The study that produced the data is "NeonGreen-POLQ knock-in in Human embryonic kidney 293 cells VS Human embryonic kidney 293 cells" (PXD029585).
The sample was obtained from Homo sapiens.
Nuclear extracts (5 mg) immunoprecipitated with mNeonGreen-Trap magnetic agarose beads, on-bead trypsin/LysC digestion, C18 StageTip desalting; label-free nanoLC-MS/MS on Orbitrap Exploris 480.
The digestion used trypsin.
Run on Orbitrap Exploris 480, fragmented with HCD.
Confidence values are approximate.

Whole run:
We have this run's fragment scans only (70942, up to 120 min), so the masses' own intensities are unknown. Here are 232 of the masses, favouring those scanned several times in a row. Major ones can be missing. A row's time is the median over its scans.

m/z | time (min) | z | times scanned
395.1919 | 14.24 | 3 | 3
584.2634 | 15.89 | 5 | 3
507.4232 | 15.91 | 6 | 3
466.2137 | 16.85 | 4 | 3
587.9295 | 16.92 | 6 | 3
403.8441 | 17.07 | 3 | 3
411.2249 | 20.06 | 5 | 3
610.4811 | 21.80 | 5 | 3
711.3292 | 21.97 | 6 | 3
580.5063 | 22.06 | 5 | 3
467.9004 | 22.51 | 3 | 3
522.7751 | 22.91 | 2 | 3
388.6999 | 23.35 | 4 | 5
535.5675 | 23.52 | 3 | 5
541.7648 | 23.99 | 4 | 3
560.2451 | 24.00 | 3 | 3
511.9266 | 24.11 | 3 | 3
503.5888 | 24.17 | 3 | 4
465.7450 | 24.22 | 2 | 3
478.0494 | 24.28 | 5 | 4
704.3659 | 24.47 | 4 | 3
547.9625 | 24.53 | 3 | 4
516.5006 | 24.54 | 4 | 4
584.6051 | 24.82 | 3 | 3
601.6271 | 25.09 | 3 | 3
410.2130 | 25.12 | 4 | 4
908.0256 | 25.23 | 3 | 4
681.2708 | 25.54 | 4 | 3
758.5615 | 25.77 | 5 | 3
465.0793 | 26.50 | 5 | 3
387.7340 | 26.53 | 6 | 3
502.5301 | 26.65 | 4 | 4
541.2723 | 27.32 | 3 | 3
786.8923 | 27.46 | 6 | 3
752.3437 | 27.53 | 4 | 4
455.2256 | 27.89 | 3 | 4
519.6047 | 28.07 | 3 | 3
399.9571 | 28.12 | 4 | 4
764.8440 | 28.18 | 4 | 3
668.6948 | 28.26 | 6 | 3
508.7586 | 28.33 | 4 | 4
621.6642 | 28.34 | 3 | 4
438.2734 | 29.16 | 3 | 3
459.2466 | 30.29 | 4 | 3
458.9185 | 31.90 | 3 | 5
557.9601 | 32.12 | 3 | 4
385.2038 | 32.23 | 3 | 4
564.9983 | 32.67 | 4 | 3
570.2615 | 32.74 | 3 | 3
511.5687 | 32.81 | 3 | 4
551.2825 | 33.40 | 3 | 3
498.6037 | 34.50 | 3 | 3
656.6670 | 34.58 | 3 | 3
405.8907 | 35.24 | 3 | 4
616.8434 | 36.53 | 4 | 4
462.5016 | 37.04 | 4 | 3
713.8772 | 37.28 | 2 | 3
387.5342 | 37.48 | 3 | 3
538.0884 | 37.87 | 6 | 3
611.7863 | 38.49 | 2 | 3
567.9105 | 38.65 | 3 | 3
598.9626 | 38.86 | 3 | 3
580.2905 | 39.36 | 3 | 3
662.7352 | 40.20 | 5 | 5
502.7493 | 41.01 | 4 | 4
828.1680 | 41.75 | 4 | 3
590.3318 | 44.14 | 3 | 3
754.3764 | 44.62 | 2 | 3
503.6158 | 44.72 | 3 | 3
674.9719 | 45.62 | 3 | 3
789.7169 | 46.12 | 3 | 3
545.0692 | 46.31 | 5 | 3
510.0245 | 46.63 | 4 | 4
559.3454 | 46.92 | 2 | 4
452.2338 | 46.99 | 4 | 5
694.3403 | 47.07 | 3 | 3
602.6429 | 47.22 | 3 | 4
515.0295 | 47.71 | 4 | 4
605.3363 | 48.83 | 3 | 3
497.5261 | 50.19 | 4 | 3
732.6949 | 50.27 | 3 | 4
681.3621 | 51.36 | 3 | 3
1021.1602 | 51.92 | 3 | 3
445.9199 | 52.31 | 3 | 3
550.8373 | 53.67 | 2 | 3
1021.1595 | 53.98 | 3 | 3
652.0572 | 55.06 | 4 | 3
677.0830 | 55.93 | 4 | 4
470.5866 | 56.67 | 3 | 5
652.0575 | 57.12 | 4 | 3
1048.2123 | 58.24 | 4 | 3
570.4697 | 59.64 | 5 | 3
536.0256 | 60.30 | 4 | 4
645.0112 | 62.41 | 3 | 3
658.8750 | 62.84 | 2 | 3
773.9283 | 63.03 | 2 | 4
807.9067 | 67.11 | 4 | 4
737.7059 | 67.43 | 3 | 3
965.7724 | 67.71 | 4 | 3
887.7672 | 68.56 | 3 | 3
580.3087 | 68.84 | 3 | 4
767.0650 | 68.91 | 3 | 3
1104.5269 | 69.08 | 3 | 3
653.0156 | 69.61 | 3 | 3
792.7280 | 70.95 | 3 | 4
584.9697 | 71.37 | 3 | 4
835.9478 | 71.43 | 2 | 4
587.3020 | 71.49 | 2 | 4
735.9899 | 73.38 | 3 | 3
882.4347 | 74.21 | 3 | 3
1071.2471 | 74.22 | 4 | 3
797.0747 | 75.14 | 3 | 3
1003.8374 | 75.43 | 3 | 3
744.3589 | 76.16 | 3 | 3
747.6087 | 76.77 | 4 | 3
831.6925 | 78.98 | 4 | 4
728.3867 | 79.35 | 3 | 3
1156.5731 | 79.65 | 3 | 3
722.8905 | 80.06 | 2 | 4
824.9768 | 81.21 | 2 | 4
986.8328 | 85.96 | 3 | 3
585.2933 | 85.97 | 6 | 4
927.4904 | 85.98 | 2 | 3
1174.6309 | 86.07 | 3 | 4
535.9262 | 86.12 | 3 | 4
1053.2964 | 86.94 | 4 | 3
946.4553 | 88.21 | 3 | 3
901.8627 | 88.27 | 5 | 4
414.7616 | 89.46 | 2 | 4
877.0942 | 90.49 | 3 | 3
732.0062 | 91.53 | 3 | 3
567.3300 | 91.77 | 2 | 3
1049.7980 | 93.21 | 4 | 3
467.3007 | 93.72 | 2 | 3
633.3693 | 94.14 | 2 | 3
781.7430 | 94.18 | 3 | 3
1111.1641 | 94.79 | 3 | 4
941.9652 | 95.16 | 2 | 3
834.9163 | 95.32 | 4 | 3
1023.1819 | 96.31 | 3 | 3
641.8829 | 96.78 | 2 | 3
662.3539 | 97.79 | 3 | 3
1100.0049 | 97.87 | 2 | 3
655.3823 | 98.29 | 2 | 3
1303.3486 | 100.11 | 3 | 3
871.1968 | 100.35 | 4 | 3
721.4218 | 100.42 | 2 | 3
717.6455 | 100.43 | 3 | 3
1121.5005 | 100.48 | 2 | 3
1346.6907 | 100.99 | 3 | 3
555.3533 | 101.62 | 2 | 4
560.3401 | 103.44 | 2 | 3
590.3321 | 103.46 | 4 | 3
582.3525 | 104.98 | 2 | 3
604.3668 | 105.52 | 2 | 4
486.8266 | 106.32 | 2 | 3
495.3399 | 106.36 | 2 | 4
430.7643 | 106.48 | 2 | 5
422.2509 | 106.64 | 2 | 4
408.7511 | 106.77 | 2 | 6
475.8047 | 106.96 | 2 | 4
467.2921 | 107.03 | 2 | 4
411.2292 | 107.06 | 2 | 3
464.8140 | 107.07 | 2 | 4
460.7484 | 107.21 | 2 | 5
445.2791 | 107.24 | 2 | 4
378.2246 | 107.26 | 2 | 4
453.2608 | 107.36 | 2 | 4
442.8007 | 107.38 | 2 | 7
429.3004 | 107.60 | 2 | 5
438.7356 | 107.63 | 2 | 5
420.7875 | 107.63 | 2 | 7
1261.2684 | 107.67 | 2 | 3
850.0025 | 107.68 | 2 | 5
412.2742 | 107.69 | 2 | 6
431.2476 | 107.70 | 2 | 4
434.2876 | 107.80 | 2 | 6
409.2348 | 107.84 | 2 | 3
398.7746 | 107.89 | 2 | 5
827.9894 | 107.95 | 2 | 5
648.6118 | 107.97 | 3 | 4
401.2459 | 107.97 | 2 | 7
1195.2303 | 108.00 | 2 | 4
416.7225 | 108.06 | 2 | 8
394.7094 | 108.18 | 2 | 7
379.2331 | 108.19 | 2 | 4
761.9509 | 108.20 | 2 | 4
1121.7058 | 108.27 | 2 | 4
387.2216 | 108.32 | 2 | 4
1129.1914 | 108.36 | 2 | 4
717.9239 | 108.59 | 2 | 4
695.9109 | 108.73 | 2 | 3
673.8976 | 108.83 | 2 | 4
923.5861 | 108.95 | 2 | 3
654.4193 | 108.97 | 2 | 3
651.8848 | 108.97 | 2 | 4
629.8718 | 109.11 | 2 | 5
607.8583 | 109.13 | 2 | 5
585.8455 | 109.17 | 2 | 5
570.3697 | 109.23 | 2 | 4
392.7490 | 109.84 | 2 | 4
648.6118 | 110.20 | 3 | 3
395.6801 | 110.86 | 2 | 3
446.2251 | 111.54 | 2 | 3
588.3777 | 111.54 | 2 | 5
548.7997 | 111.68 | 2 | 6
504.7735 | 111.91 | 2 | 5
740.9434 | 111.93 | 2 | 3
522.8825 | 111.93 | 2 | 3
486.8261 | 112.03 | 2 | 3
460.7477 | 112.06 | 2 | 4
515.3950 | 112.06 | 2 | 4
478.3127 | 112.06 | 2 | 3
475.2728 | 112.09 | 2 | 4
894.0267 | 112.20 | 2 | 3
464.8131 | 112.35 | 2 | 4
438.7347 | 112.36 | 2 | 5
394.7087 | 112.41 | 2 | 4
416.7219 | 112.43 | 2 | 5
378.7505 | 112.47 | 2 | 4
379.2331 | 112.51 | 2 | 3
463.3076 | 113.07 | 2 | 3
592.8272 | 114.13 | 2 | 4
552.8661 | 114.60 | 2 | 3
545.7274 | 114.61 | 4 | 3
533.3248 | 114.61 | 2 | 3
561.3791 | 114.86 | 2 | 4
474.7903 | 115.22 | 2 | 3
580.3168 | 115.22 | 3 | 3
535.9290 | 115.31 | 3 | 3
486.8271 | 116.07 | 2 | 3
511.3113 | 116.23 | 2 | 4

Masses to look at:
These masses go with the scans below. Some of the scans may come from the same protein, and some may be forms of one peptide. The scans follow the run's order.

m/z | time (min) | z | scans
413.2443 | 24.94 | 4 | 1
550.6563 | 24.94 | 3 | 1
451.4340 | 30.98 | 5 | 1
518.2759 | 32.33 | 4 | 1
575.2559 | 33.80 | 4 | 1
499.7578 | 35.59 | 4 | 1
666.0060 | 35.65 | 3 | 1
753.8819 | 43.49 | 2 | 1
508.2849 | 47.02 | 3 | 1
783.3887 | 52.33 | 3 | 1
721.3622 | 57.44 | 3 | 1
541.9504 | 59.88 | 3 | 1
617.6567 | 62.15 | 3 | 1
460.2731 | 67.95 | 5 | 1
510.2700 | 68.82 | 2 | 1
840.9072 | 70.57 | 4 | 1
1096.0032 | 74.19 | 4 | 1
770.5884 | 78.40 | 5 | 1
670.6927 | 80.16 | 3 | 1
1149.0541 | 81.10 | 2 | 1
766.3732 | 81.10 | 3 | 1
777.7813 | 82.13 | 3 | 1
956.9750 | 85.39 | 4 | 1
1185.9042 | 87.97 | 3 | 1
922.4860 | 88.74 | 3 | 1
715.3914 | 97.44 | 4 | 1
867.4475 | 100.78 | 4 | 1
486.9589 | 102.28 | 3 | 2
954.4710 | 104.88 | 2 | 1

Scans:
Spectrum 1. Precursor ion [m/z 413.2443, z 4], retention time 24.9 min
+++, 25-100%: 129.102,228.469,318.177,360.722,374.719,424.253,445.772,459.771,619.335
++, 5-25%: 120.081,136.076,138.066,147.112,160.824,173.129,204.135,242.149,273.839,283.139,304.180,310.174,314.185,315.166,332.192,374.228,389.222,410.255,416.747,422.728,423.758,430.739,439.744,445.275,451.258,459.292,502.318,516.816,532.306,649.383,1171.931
Proposed peptide: RRQGHIVAISSIQGK (0.99)
Peak labels: b8++ (459.771), b7++ (424.253), b5++ (318.177), b6++ (374.719), y1-H2O (129.102), y6 (619.335), y2 (204.135), y5 (532.306), y3-NH3 (315.166), y1 (147.112), y3 (332.192), b8-NH3++ (451.258), y6++ (310.174), y4 (445.275), IQ internal (242.149)

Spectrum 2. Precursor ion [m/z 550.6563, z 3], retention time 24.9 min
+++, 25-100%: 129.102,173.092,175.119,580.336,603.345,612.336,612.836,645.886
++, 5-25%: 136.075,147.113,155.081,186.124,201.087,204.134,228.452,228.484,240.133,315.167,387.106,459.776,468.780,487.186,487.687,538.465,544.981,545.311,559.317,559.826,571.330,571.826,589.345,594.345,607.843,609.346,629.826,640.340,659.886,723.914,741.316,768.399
The same neutral mass as scan 1, at another charge and at about the same time. Recurring here: that scan's b8++, y1 and y2.
Proposed peptide: RRQGHIVAISSIQGK (0.90)
Peak labels: y1-H2O (129.102), b11++ (603.345), b11-H2O++ (594.345), y2 (204.134), b13++ (723.914), b12++ (659.886), y1 (147.113), y3-NH3 (315.167), parent-NH3+++ iso1 (545.311), parent-NH3+++ (544.981), y2-H2O (186.124), b10++ (559.826), b8++ (459.776)

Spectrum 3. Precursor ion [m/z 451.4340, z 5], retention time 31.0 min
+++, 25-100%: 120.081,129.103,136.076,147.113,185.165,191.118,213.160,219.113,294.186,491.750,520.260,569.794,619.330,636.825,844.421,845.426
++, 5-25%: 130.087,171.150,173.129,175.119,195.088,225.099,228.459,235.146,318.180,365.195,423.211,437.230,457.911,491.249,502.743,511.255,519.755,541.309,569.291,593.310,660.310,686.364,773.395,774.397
Proposed peptide: AFVYNSSLVSHQEIHHKEK (0.90)
Peak labels: y1-H2O (129.103), imm. F (120.081), imm. Y (136.076), a2 (191.118), y1 (147.113), b2 (219.113), y10++ (636.825), y11++ (686.364), y1-NH3 (130.087), y9++ (593.310), b3 (318.180), y4 (541.309), y11+++ (457.911)

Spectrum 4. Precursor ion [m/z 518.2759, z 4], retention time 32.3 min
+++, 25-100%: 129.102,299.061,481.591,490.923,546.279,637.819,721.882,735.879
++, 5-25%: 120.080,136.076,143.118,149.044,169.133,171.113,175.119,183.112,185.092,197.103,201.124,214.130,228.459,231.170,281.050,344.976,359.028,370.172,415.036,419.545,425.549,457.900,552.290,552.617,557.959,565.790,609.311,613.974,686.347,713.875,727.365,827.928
Proposed peptide: GRPPRTPSGSHSGPVPSQGLV (0.90)
Peak labels: b15++ (735.879), b15+++ (490.923), b13++ (637.819), b14+++ (457.900), b13+++ (425.549), PSQG internal (370.172), b19+++ (613.974), b11++ (565.790), b17+++ (552.290), b2 (214.130), b2-NH3 (197.103), b14++ (686.347), b17++ (827.928), b12++ (609.311), y2 (231.170), b15-NH3++ (727.365)

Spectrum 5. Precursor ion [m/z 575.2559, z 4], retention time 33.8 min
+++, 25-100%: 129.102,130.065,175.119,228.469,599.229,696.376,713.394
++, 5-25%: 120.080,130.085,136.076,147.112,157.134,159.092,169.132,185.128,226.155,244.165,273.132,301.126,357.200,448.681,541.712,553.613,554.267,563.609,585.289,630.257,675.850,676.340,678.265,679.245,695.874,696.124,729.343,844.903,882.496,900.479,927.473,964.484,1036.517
Proposed peptide: HYNTNHEADDWCVPSREPK (0.90)
Peak labels: y6 (713.394), y1-H2O (129.102), b10++ (599.229), y6-NH3 (696.376), imm. Y (136.076), imm. W (159.092), y2 (244.165), y6++ (357.200), y2-H2O (226.155), y1 (147.112), b7++ (448.681), y1-NH3 (130.085), b2 (301.126), b5 (630.257), b9++ (541.712), a2 (273.132)

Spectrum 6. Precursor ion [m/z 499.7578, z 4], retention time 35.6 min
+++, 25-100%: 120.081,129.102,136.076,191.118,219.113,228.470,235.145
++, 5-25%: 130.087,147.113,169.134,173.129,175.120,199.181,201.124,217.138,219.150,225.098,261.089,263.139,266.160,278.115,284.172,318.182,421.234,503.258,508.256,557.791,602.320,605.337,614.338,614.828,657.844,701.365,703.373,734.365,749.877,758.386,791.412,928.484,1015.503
Compared with scan 3, this peptide measures about 257.13 Da lighter. Shared peaks include that scan's b2, b3 and y1. Moved by the same mass, divided by the ion's charge: that scan's y4 to 284.172 (y2 here), y10++ to 508.256 (y8++ here), y11++ to 557.791 (y9++ here).
Proposed peptide: AFVYNSSLVSHQEIHHK (0.99)
Peak labels: imm. F (120.081), imm. Y (136.076), a2 (191.118), b2 (219.113), y1-H2O (129.102), VY-CO internal (235.145), y9++ (557.791), y2 (284.172), y8++ (508.256), y8 (1015.503), y1 (147.113), y6 (791.412), y11++ (657.844), y12++ (701.365), y13++ (758.386), y10++ (614.338), y2-H2O (266.160), y3 (421.234), y10-H2O++ (605.337), y1-NH3 (130.087), SL-CO internal (173.129), SL internal (201.124), y7 (928.484), y13-NH3++ (749.877), b3 (318.182), SH internal (225.098), YN internal (278.115), VY internal (263.139)

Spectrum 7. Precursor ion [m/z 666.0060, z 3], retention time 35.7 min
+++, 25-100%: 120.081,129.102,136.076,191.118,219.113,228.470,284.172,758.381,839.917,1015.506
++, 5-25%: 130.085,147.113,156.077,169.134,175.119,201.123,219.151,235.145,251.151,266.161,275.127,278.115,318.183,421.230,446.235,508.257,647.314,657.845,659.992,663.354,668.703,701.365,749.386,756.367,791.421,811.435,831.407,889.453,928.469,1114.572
The same neutral mass as scan 6, in a different charge state and at about the same time. Shared peaks include scan 6's y3, y6, y7, y8, y8++, y11++, y12++ and y13++.
Proposed peptide: AFVYNSSLVSHQEIHHK (0.99)
Peak labels: a2 (191.118), b2 (219.113), imm. F (120.081), y1-H2O (129.102), imm. Y (136.076), y14++ (839.917), y2 (284.172), y8 (1015.506), y13++ (758.381), y15++ (889.453), y1 (147.113), y9 (1114.572), y3 (421.230), b3 (318.183), y12++ (701.365), SL internal (201.123), y11++ (657.845), y5 (663.354), y2-H2O (266.161), y13-H2O++ (749.386), y14-NH3++ (831.407), y7 (928.469), YN internal (278.115), IH internal (251.151), y6 (791.421), HH internal (275.127), y1-NH3 (130.085), y8++ (508.257)

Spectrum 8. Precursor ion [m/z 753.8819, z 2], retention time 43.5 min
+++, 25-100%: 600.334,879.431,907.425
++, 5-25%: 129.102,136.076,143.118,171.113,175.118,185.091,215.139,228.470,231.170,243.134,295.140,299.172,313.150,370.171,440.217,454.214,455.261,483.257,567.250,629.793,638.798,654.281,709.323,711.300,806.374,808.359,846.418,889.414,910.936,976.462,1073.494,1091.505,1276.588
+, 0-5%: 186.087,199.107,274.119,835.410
Proposed peptide: TPSGSHSGPVPSQGLV (0.99)
Peak labels: b10 (907.425), y6 (600.334), a10 (879.431), PSQG internal (370.171), b14++ (638.798), b10-H2O (889.414), PSQ internal (313.150), b14 (1276.588), a2 (171.113), PSQGL internal (483.257), PSQ-H2O internal (295.140), b14-H2O++ (629.793), b10++ (454.214), b8 (711.300), b7 (654.281), b12-H2O (1073.494), PS internal (185.091), y2 (231.170), QGL internal (299.172), b12 (1091.505), b9 (808.359), b6 (567.250), b2 (199.107), QG internal (186.087)

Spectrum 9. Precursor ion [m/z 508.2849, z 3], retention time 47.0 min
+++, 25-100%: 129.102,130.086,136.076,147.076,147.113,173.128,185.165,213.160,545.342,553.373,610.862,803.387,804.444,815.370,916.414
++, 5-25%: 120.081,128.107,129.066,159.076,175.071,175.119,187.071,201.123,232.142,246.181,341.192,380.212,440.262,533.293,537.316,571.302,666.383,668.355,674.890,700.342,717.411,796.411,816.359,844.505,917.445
Proposed peptide: SSQMPRPSVPPLVK (0.90)
Peak labels: y1-H2O (129.102), y1 (147.113), y10++ (545.342), a2 (147.076), y1-NH3 (130.086), y5 (553.373), y11++ (610.862), y2 (246.181), b2 (175.071), RPS internal (341.192), y12++ (674.890), y12-NH3++ (666.383), PRPSV internal (537.316), RPSV internal (440.262)

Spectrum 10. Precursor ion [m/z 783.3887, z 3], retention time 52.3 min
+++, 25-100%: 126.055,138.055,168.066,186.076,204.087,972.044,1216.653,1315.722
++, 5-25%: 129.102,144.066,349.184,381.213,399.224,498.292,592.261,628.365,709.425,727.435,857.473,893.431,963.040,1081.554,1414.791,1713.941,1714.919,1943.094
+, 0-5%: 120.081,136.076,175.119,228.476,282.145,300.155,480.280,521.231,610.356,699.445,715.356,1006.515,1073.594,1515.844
Proposed peptide: QEVFSLSQPGGHPHNWTAISR (0.60); something else (0.40)
Peak labels: y9 (1081.554), y13++ (715.356), imm. F (120.081), y1 (175.119)

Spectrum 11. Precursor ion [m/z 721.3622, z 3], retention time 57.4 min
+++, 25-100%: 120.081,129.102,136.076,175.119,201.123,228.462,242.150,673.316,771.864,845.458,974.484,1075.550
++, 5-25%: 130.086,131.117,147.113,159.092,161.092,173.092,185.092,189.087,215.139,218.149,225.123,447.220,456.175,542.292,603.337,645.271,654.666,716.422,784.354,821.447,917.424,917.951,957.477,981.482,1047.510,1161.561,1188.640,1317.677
Proposed peptide: AEKENTTAELTEEINKWR (0.99)
Peak labels: b6 (673.316), y8 (1075.550), y1 (175.119), b14-NH3++ (771.864), y6 (845.458), y7-NH3 (957.477), y5 (716.422), y4 (603.337), a2 (173.092), y9 (1188.640), y10 (1317.677), y16+++ (654.666), imm. W (159.092)

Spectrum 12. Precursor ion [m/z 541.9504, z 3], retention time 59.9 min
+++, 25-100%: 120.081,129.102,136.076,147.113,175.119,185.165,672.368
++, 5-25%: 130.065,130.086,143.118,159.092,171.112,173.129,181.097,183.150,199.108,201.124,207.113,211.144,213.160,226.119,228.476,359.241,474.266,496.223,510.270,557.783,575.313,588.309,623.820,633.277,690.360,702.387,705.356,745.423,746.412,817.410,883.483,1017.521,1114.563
Proposed peptide: KFSFPTVALHSMMK (0.90)
Peak labels: imm. F (120.081), y1-H2O (129.102), y1 (147.113), y7 (817.410), y1-NH3 (130.086), y5 (633.277), b4 (510.270), y10++ (557.783), y4 (496.223), b6-H2O (690.360), y10 (1114.563), y9 (1017.521)

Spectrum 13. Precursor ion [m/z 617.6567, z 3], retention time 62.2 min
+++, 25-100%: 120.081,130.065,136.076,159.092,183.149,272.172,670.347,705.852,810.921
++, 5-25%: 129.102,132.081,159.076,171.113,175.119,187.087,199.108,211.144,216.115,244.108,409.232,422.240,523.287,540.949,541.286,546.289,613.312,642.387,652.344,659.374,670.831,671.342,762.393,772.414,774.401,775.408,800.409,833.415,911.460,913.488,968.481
Proposed peptide: TMRQPSVIYSWIQNK (0.60); something else (0.40)
Peak labels: imm. Y (136.076), imm. W (159.092), b7 (800.409), y6 (775.408), y5-NH3 (671.342), y1-H2O (129.102), b8 (913.488), a7 (772.414)

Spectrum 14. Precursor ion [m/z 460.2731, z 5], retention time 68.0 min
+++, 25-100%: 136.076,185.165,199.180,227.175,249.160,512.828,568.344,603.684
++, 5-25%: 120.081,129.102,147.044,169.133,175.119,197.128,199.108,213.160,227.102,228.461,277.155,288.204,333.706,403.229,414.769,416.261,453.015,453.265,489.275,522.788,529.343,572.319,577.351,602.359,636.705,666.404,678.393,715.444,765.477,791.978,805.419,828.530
Proposed peptide: YLLVPEKVKDAYLVHLIQR (0.99)
Peak labels: imm. Y (136.076), LL-CO internal (199.180), y15+++ (603.684), LL internal (227.175), a2 (249.160), LV-CO internal (185.165), b5-H2O (568.344), y5 (666.404), y4 (529.343), y5++ (333.706), y3 (416.261), y1 (175.119), y6 (765.477), b2 (277.155), VP internal (197.128), y11++ (678.393), VP-CO internal (169.133), y16+++ (636.705), PE-CO internal (199.108), PE internal (227.102), LV internal (213.160), y13++ (791.978)

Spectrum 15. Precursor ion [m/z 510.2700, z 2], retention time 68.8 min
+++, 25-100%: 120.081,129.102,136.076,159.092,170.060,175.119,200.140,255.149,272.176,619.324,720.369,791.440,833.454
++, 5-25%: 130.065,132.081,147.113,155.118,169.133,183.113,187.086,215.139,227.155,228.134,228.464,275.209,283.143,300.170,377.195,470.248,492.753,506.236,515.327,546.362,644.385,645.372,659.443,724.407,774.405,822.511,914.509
Proposed peptide: WLTLEVCR (0.99)
Peak labels: y6 (720.369), imm. W (159.092), a2 (272.176), y7 (833.454), y1 (175.119), y5 (619.324), y4 (506.236), y3 (377.195), b2 (300.170), b6-H2O (724.407)

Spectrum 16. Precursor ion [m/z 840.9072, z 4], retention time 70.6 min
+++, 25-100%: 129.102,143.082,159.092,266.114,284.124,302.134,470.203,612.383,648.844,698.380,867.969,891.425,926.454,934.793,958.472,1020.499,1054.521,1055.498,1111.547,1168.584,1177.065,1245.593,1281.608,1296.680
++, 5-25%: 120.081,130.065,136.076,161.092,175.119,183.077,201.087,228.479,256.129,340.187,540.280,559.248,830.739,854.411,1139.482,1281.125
Proposed peptide: (ac)-ASTWAIQAHMDQDEPLEVKIEEEKYTTR (0.99)
Peak labels: b3-H2O (284.124), y24+++ (958.472), imm. W (159.092), y9 (1168.584), y8 (1055.498), y14++ (867.969), y23+++ (934.793), y25+++ (1020.499), b4-H2O (470.203), y19++ (1177.065), y10 (1296.680), y18++ (1111.547), b3 (302.134), y20++ (1245.593), y7 (926.454), y11++ (698.380), y10++ (648.844), y21+++ (854.411), y1 (175.119), y21++ (1281.125), b2 (201.087), EPL internal (340.187), y20+++ (830.739), imm. Y (136.076), b2-H2O (183.077), b5 (559.248), y4 (540.280)

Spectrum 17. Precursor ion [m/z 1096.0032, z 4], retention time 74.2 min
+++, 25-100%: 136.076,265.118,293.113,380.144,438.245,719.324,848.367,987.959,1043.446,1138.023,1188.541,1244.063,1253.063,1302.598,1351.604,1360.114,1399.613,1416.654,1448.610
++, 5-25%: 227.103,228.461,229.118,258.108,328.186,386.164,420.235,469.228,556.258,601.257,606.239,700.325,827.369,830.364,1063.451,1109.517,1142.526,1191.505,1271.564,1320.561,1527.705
Proposed peptide: YESPELESQQEQVLDVETGNEYGNLKQEVSEEMEPHGK selected as M+2 (0.99)
Peak labels: y4 (438.245), y24++ (1360.114), y25++ (1416.654), b7 (848.367), y22++ (1253.063), y21++ (1188.541), y9 (1043.446), y20++ (1138.023), b2 (293.113), y23++ (1302.598), b6 (719.324), imm. Y (136.076), b3 (380.144), a2 (265.118), y12 (1399.613), y17++ (987.959), y24-NH3++ (1351.604), b12 (1448.610), y22-H2O++ (1244.063), b11 (1320.561), y4-H2O (420.235), QE internal (258.108), y10 (1142.526), PELE internal (469.228), b5 (606.239), y7 (827.369), b7-H2O (830.364), y13 (1527.705), y19++ (1109.517), b10 (1191.505), PE internal (227.103), PELES internal (556.258), QQE internal (386.164), b9 (1063.451), LD internal (229.118), y11 (1271.564), VLD internal (328.186)

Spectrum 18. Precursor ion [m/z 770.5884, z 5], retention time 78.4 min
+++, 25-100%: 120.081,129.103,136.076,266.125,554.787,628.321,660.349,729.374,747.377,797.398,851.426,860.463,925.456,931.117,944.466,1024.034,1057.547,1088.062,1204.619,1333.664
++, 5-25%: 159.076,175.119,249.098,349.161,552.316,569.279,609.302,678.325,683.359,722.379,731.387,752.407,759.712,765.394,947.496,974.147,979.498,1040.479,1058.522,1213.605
Proposed peptide: RQEVFSLSQPGGHPHNWTAISRECLNLLNGMTQK (0.60); something else (0.40)
Peak labels: b25+++ (944.466), y25+++ (925.456), y1-H2O (129.103), b9-H2O (1057.547), b6 (747.377), imm. F (120.081), b6-H2O (729.374), b7 (860.463), b5 (660.349), y11-NH3++ (609.302), y21++ (1213.605), PHN internal (349.161), y6 (678.325), b8 (947.496), b9-NH3 (1058.522)
Looks chimeric with: HQTLELEKEFLFNMYLTR, 3+, precursor 771.40. Ions: y1 (175.119), b2 (266.125), y4 (552.316), y5 (683.359), y6 (797.398), b7 (851.426), y9 (1204.619), y10 (1333.664)

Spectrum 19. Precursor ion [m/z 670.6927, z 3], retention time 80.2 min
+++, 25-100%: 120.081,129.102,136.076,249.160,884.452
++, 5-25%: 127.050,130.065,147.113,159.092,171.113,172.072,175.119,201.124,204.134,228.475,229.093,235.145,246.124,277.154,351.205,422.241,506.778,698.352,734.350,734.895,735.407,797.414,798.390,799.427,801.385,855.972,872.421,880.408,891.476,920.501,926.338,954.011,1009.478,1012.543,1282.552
Proposed peptide: NGGALEELIRELTASHATK (0.90)
Peak labels: y1-H2O (129.102), y14++ (799.427), b2 (172.072), b3 (229.093), y7-NH3 (698.352), y15++ (855.972), y1 (147.113)

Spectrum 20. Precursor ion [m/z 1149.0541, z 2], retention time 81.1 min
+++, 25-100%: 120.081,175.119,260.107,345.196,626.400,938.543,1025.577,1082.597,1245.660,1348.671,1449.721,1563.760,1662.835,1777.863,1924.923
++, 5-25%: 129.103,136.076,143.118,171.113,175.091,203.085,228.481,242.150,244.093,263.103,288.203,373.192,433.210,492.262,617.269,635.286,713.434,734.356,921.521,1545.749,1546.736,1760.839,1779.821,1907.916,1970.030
Proposed peptide: MAGIFDVNTCYGSPQSPQLIR (0.99)
Peak labels: y14 (1563.760), y8 (938.543), y10 (1082.597), b3 (260.107), y12 (1348.671), y11 (1245.660), a4 (345.196), y13 (1449.721), y5 (626.400), y16 (1777.863), y15 (1662.835), y17 (1924.923), y1 (175.119), y9 (1025.577), imm. F (120.081), b2 (203.085), y6 (713.434), b4 (373.192), GI-CO internal (143.118), y14-NH3 (1546.736), b6 (635.286), GIFD internal (433.210), FD internal (263.103), QL internal (242.150), y2 (288.203), y14-H2O (1545.749), imm. Y (136.076), y17-NH3 (1907.916), y16-NH3 (1760.839), a2 (175.091), GI internal (171.113), y8-NH3 (921.521), b7 (734.356)

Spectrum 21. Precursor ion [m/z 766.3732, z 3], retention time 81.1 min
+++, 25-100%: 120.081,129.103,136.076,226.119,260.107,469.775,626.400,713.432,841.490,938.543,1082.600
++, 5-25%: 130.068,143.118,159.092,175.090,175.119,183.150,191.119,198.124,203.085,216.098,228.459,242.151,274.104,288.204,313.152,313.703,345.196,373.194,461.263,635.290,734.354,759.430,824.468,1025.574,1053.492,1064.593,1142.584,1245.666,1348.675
Same neutral mass as scan 20, at another charge and at about the same time. Recurring here: that scan's y2, y5, y6, y8, y9, y10, y11 and y12.
Proposed peptide: MAGIFDVNTCYGSPQSPQLIR (0.99)
Peak labels: y8 (938.543), imm. Y (136.076), y6 (713.432), imm. F (120.081), y5 (626.400), y8++ (469.775), y10 (1082.600), b3 (260.107), PQ internal (226.119), y7 (841.490), y1 (175.119), a4 (345.196), b2 (203.085), a2 (175.090), y11 (1245.666), SPQ internal (313.152), y9 (1025.574), y2 (288.204), NT internal (216.098), y8-NH3++ (461.263), b6 (635.290), QL internal (242.151), PQ-CO internal (198.124), y7-NH3 (824.468), y5++ (313.703), b7 (734.354), y12 (1348.675), b4 (373.194), y10-H2O (1064.593)

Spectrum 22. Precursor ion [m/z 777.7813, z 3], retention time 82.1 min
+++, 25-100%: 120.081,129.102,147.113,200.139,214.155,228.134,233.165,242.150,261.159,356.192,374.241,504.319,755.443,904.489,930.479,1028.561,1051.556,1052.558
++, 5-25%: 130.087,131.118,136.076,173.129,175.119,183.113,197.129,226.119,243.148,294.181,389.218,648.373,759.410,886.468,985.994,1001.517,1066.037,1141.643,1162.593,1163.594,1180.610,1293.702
Proposed peptide: QLGLKQPTPVQLGCIPAILEGR (0.90)
Peak labels: b2 (242.150), y7 (755.443), y10 (1028.561), a2 (214.155), y5++ (294.181), y11 (1141.643), y1 (175.119)

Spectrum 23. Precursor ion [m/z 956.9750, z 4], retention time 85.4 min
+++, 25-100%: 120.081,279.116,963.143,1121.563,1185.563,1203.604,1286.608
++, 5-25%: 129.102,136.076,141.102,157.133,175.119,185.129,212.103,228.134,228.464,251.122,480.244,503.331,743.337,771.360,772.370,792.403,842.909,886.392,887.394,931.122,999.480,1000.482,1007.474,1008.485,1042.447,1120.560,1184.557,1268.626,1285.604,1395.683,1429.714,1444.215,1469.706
Proposed peptide: FMVQTIFAPPNTSDMEAVWKEAKPDELMDSKLR (0.60); something else (0.40)
Peak labels: y25+++ (963.143), y10 (1203.604), imm. F (120.081), b2 (279.116), y24++ (1395.683), a2 (251.122), y25++ (1444.215), y4 (503.331), y1 (175.119)

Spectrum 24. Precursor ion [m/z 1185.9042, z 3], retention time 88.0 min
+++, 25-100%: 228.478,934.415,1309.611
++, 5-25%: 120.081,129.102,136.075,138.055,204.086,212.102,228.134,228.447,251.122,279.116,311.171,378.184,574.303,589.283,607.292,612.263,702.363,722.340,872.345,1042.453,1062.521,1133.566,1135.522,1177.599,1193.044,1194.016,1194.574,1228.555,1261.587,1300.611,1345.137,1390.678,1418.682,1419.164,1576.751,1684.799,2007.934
Proposed peptide: FMVQTIFAPPNTSDMEAVWKEAKPDELMDSK (0.90)
Peak labels: y23++ (1309.611), y8 (934.415), b2 (279.116), y23-H2O++ (1300.611), a2 (251.122), y24++ (1345.137), imm. F (120.081), y13 (1576.751), y1-H2O (129.102), PPNTSD internal (612.263), y9 (1062.521), y10 (1133.566), y6 (722.340), b3 (378.184), y12 (1390.678), b5-H2O (589.283), b5 (607.292), b6-H2O (702.363), VQ internal (228.134), PN internal (212.102), y25++ (1418.682)

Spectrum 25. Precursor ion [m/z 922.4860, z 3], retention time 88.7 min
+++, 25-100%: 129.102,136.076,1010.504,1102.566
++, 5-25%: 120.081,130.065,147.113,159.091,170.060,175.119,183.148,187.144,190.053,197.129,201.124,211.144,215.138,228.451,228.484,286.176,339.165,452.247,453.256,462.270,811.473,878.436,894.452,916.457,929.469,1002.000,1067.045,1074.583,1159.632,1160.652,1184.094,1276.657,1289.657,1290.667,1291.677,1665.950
Proposed peptide: TLALYALPQSGWQAVASSVNTEFRR (0.90)
Peak labels: y18++ (1010.504), imm. Y (136.076), y20++ (1102.566), y21++ (1184.094), b3 (286.176), b2 (215.138), imm. F (120.081), y19++ (1067.045), y1 (175.119), LP-CO internal (183.148), LP internal (211.144), imm. W (159.091), a2 (187.144), y7-H2O++ (452.247), b2-H2O (197.129)

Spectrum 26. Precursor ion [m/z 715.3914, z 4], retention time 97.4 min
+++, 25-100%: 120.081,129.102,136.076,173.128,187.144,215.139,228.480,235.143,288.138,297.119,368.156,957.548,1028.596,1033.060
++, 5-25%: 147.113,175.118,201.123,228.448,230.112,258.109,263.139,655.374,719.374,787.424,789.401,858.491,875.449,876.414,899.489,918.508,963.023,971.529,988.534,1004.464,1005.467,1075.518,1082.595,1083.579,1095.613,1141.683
Proposed peptide: (pyro)-QGQAITLVTQYDIHLVHAIEEQIKK (0.90)
Peak labels: b3 (297.119), b4 (368.156), imm. Y (136.076), y1-H2O (129.102), y17++ (1033.060), y15++ (918.508), y18++ (1082.595), y1 (147.113), y9 (1095.613)

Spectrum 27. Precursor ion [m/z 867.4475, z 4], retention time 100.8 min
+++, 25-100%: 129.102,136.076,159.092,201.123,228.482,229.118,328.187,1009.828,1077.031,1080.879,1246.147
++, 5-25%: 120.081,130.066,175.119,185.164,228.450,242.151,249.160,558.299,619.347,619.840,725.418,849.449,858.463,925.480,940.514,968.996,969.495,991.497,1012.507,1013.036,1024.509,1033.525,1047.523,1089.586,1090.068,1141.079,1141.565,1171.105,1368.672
Proposed peptide: TPSVQLVQSWYIQSLQELLDFKDKSAEDAK (0.60); something else (0.40)
Peak labels: imm. Y (136.076), y2-NH3 (201.123), imm. W (159.092), y1-H2O (129.102), y9 (991.497), imm. F (120.081), y17++ iso1 (969.495), y18-NH3++ (1024.509), y17++ (968.996), b7 (725.418), y20++ (1171.105), b9 (940.514), y19++ (1089.586), y16++ (925.480)

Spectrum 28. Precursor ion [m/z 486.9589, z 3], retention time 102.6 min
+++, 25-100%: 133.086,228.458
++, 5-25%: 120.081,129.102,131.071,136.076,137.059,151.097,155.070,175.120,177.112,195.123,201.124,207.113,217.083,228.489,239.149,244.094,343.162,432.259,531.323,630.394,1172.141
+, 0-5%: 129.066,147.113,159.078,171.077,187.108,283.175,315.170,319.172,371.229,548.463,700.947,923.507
Proposed peptide: unidentified

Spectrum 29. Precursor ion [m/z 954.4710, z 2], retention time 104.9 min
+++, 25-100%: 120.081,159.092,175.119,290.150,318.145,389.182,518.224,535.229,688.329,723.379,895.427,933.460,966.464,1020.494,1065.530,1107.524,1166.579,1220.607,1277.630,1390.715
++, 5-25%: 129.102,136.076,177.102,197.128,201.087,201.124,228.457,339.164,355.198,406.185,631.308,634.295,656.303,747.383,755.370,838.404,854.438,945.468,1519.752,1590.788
Proposed peptide: (ac)-AGFAELGLSSWLVEQCR (0.99)
Peak labels: y11 (1277.630), b3 (318.145), b4 (389.182), imm. F (120.081), y9 (1107.524), b5 (518.224), imm. W (159.092), y8 (1020.494), b7 (688.329), y12 (1390.715), y4 (535.229), y1 (175.119), a3 (290.150), y10 (1220.607), y7 (933.460), b6 (631.308), y5 (634.295), y6 (747.383), y3 (406.185), y13 (1519.752), AE internal (201.087), y14 (1590.788), parent-H2O++ (945.468), LS internal (201.124)

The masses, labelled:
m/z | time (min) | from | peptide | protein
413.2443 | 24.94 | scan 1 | RRQGHIVAISSIQGK | DHRS7B
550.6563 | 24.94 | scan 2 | RRQGHIVAISSIQGK | DHRS7B
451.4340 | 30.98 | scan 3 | AFVYNSSLVSHQEIHHKEK | ZSCAN12
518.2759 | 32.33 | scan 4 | GRPPRTPSGSHSGPVPSQGLV | DDX49
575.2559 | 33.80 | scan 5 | HYNTNHEADDWCVPSREPK | PDK1
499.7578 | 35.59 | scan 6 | AFVYNSSLVSHQEIHHK | ZSCAN12
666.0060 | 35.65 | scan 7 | AFVYNSSLVSHQEIHHK | ZSCAN12
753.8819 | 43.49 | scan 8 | TPSGSHSGPVPSQGLV | DDX49
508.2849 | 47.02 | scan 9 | SSQMPRPSVPPLVK | NDC1
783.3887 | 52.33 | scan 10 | QEVFSLSQPGGHPHNWTAISR (uncertain) | NDC1, if the peptide is right
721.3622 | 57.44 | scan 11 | AEKENTTAELTEEINKWR | HMMR
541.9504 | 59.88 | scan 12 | KFSFPTVALHSMMK | DDX49
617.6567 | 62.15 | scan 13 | TMRQPSVIYSWIQNK (uncertain) | NDC1, if the peptide is right
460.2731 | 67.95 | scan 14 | YLLVPEKVKDAYLVHLIQR | DDX49
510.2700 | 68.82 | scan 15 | WLTLEVCR | MBNL1 (or a close relative)
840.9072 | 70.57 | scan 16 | (ac)-ASTWAIQAHMDQDEPLEVKIEEEKYTTR | ZSCAN12
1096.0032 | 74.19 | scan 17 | YESPELESQQEQVLDVETGNEYGNLKQEVSEEMEPHGK selected as M+2 | ZSCAN12
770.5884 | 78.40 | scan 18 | RQEVFSLSQPGGHPHNWTAISRECLNLLNGMTQK (uncertain) | NDC1, if the peptide is right
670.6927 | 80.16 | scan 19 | NGGALEELIRELTASHATK | DHRS7B
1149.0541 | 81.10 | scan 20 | MAGIFDVNTCYGSPQSPQLIR | NDC1
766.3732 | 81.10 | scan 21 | MAGIFDVNTCYGSPQSPQLIR | NDC1
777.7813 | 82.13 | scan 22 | QLGLKQPTPVQLGCIPAILEGR | DDX49
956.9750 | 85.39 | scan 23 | FMVQTIFAPPNTSDMEAVWKEAKPDELMDSKLR (uncertain) | VAPA, if the peptide is right
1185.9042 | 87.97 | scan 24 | FMVQTIFAPPNTSDMEAVWKEAKPDELMDSK | VAPA
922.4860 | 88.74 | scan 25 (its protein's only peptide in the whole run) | TLALYALPQSGWQAVASSVNTEFRR | TMEM129 (rests on one peptide)
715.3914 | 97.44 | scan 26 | (pyro)-QGQAITLVTQYDIHLVHAIEEQIKK | DDX49
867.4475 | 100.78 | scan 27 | TPSVQLVQSWYIQSLQELLDFKDKSAEDAK (uncertain) | PDK1, if the peptide is right
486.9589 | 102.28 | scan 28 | unknown | -
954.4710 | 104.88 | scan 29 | (ac)-AGFAELGLSSWLVEQCR | DDX49

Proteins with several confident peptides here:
- Scans 1, 2 and 19: 2 peptides of Dehydrogenase/reductase SDR family member 7B (DHRS7B, Q6IAN0). These scans cover residues 85-103 and 184-198 of its 325 residues.
- Scans 3, 6, 7, 16 and 17: 4 peptides of Zinc finger and SCAN domain-containing protein 12 (ZSCAN12, O43309). These scans cover residues 2-29, 171-208 and 422-440 of its 611 residues.
- Scans 4, 8, 12, 14, 22, 26 and 29: 7 peptides of Probable ATP-dependent RNA helicase DDX49 (DDX49, Q9Y6V7). These scans cover residues 2-40, 223-241, 270-283, 345-369 and 463-483 of its 483 residues.
- Scans 9, 20 and 21: 2 peptides of Nucleoporin NDC1 (NDC1, Q9BTX1). These scans cover residues 417-430 and 459-479 of its 674 residues. Scans 10, 13 and 18 may belong here too.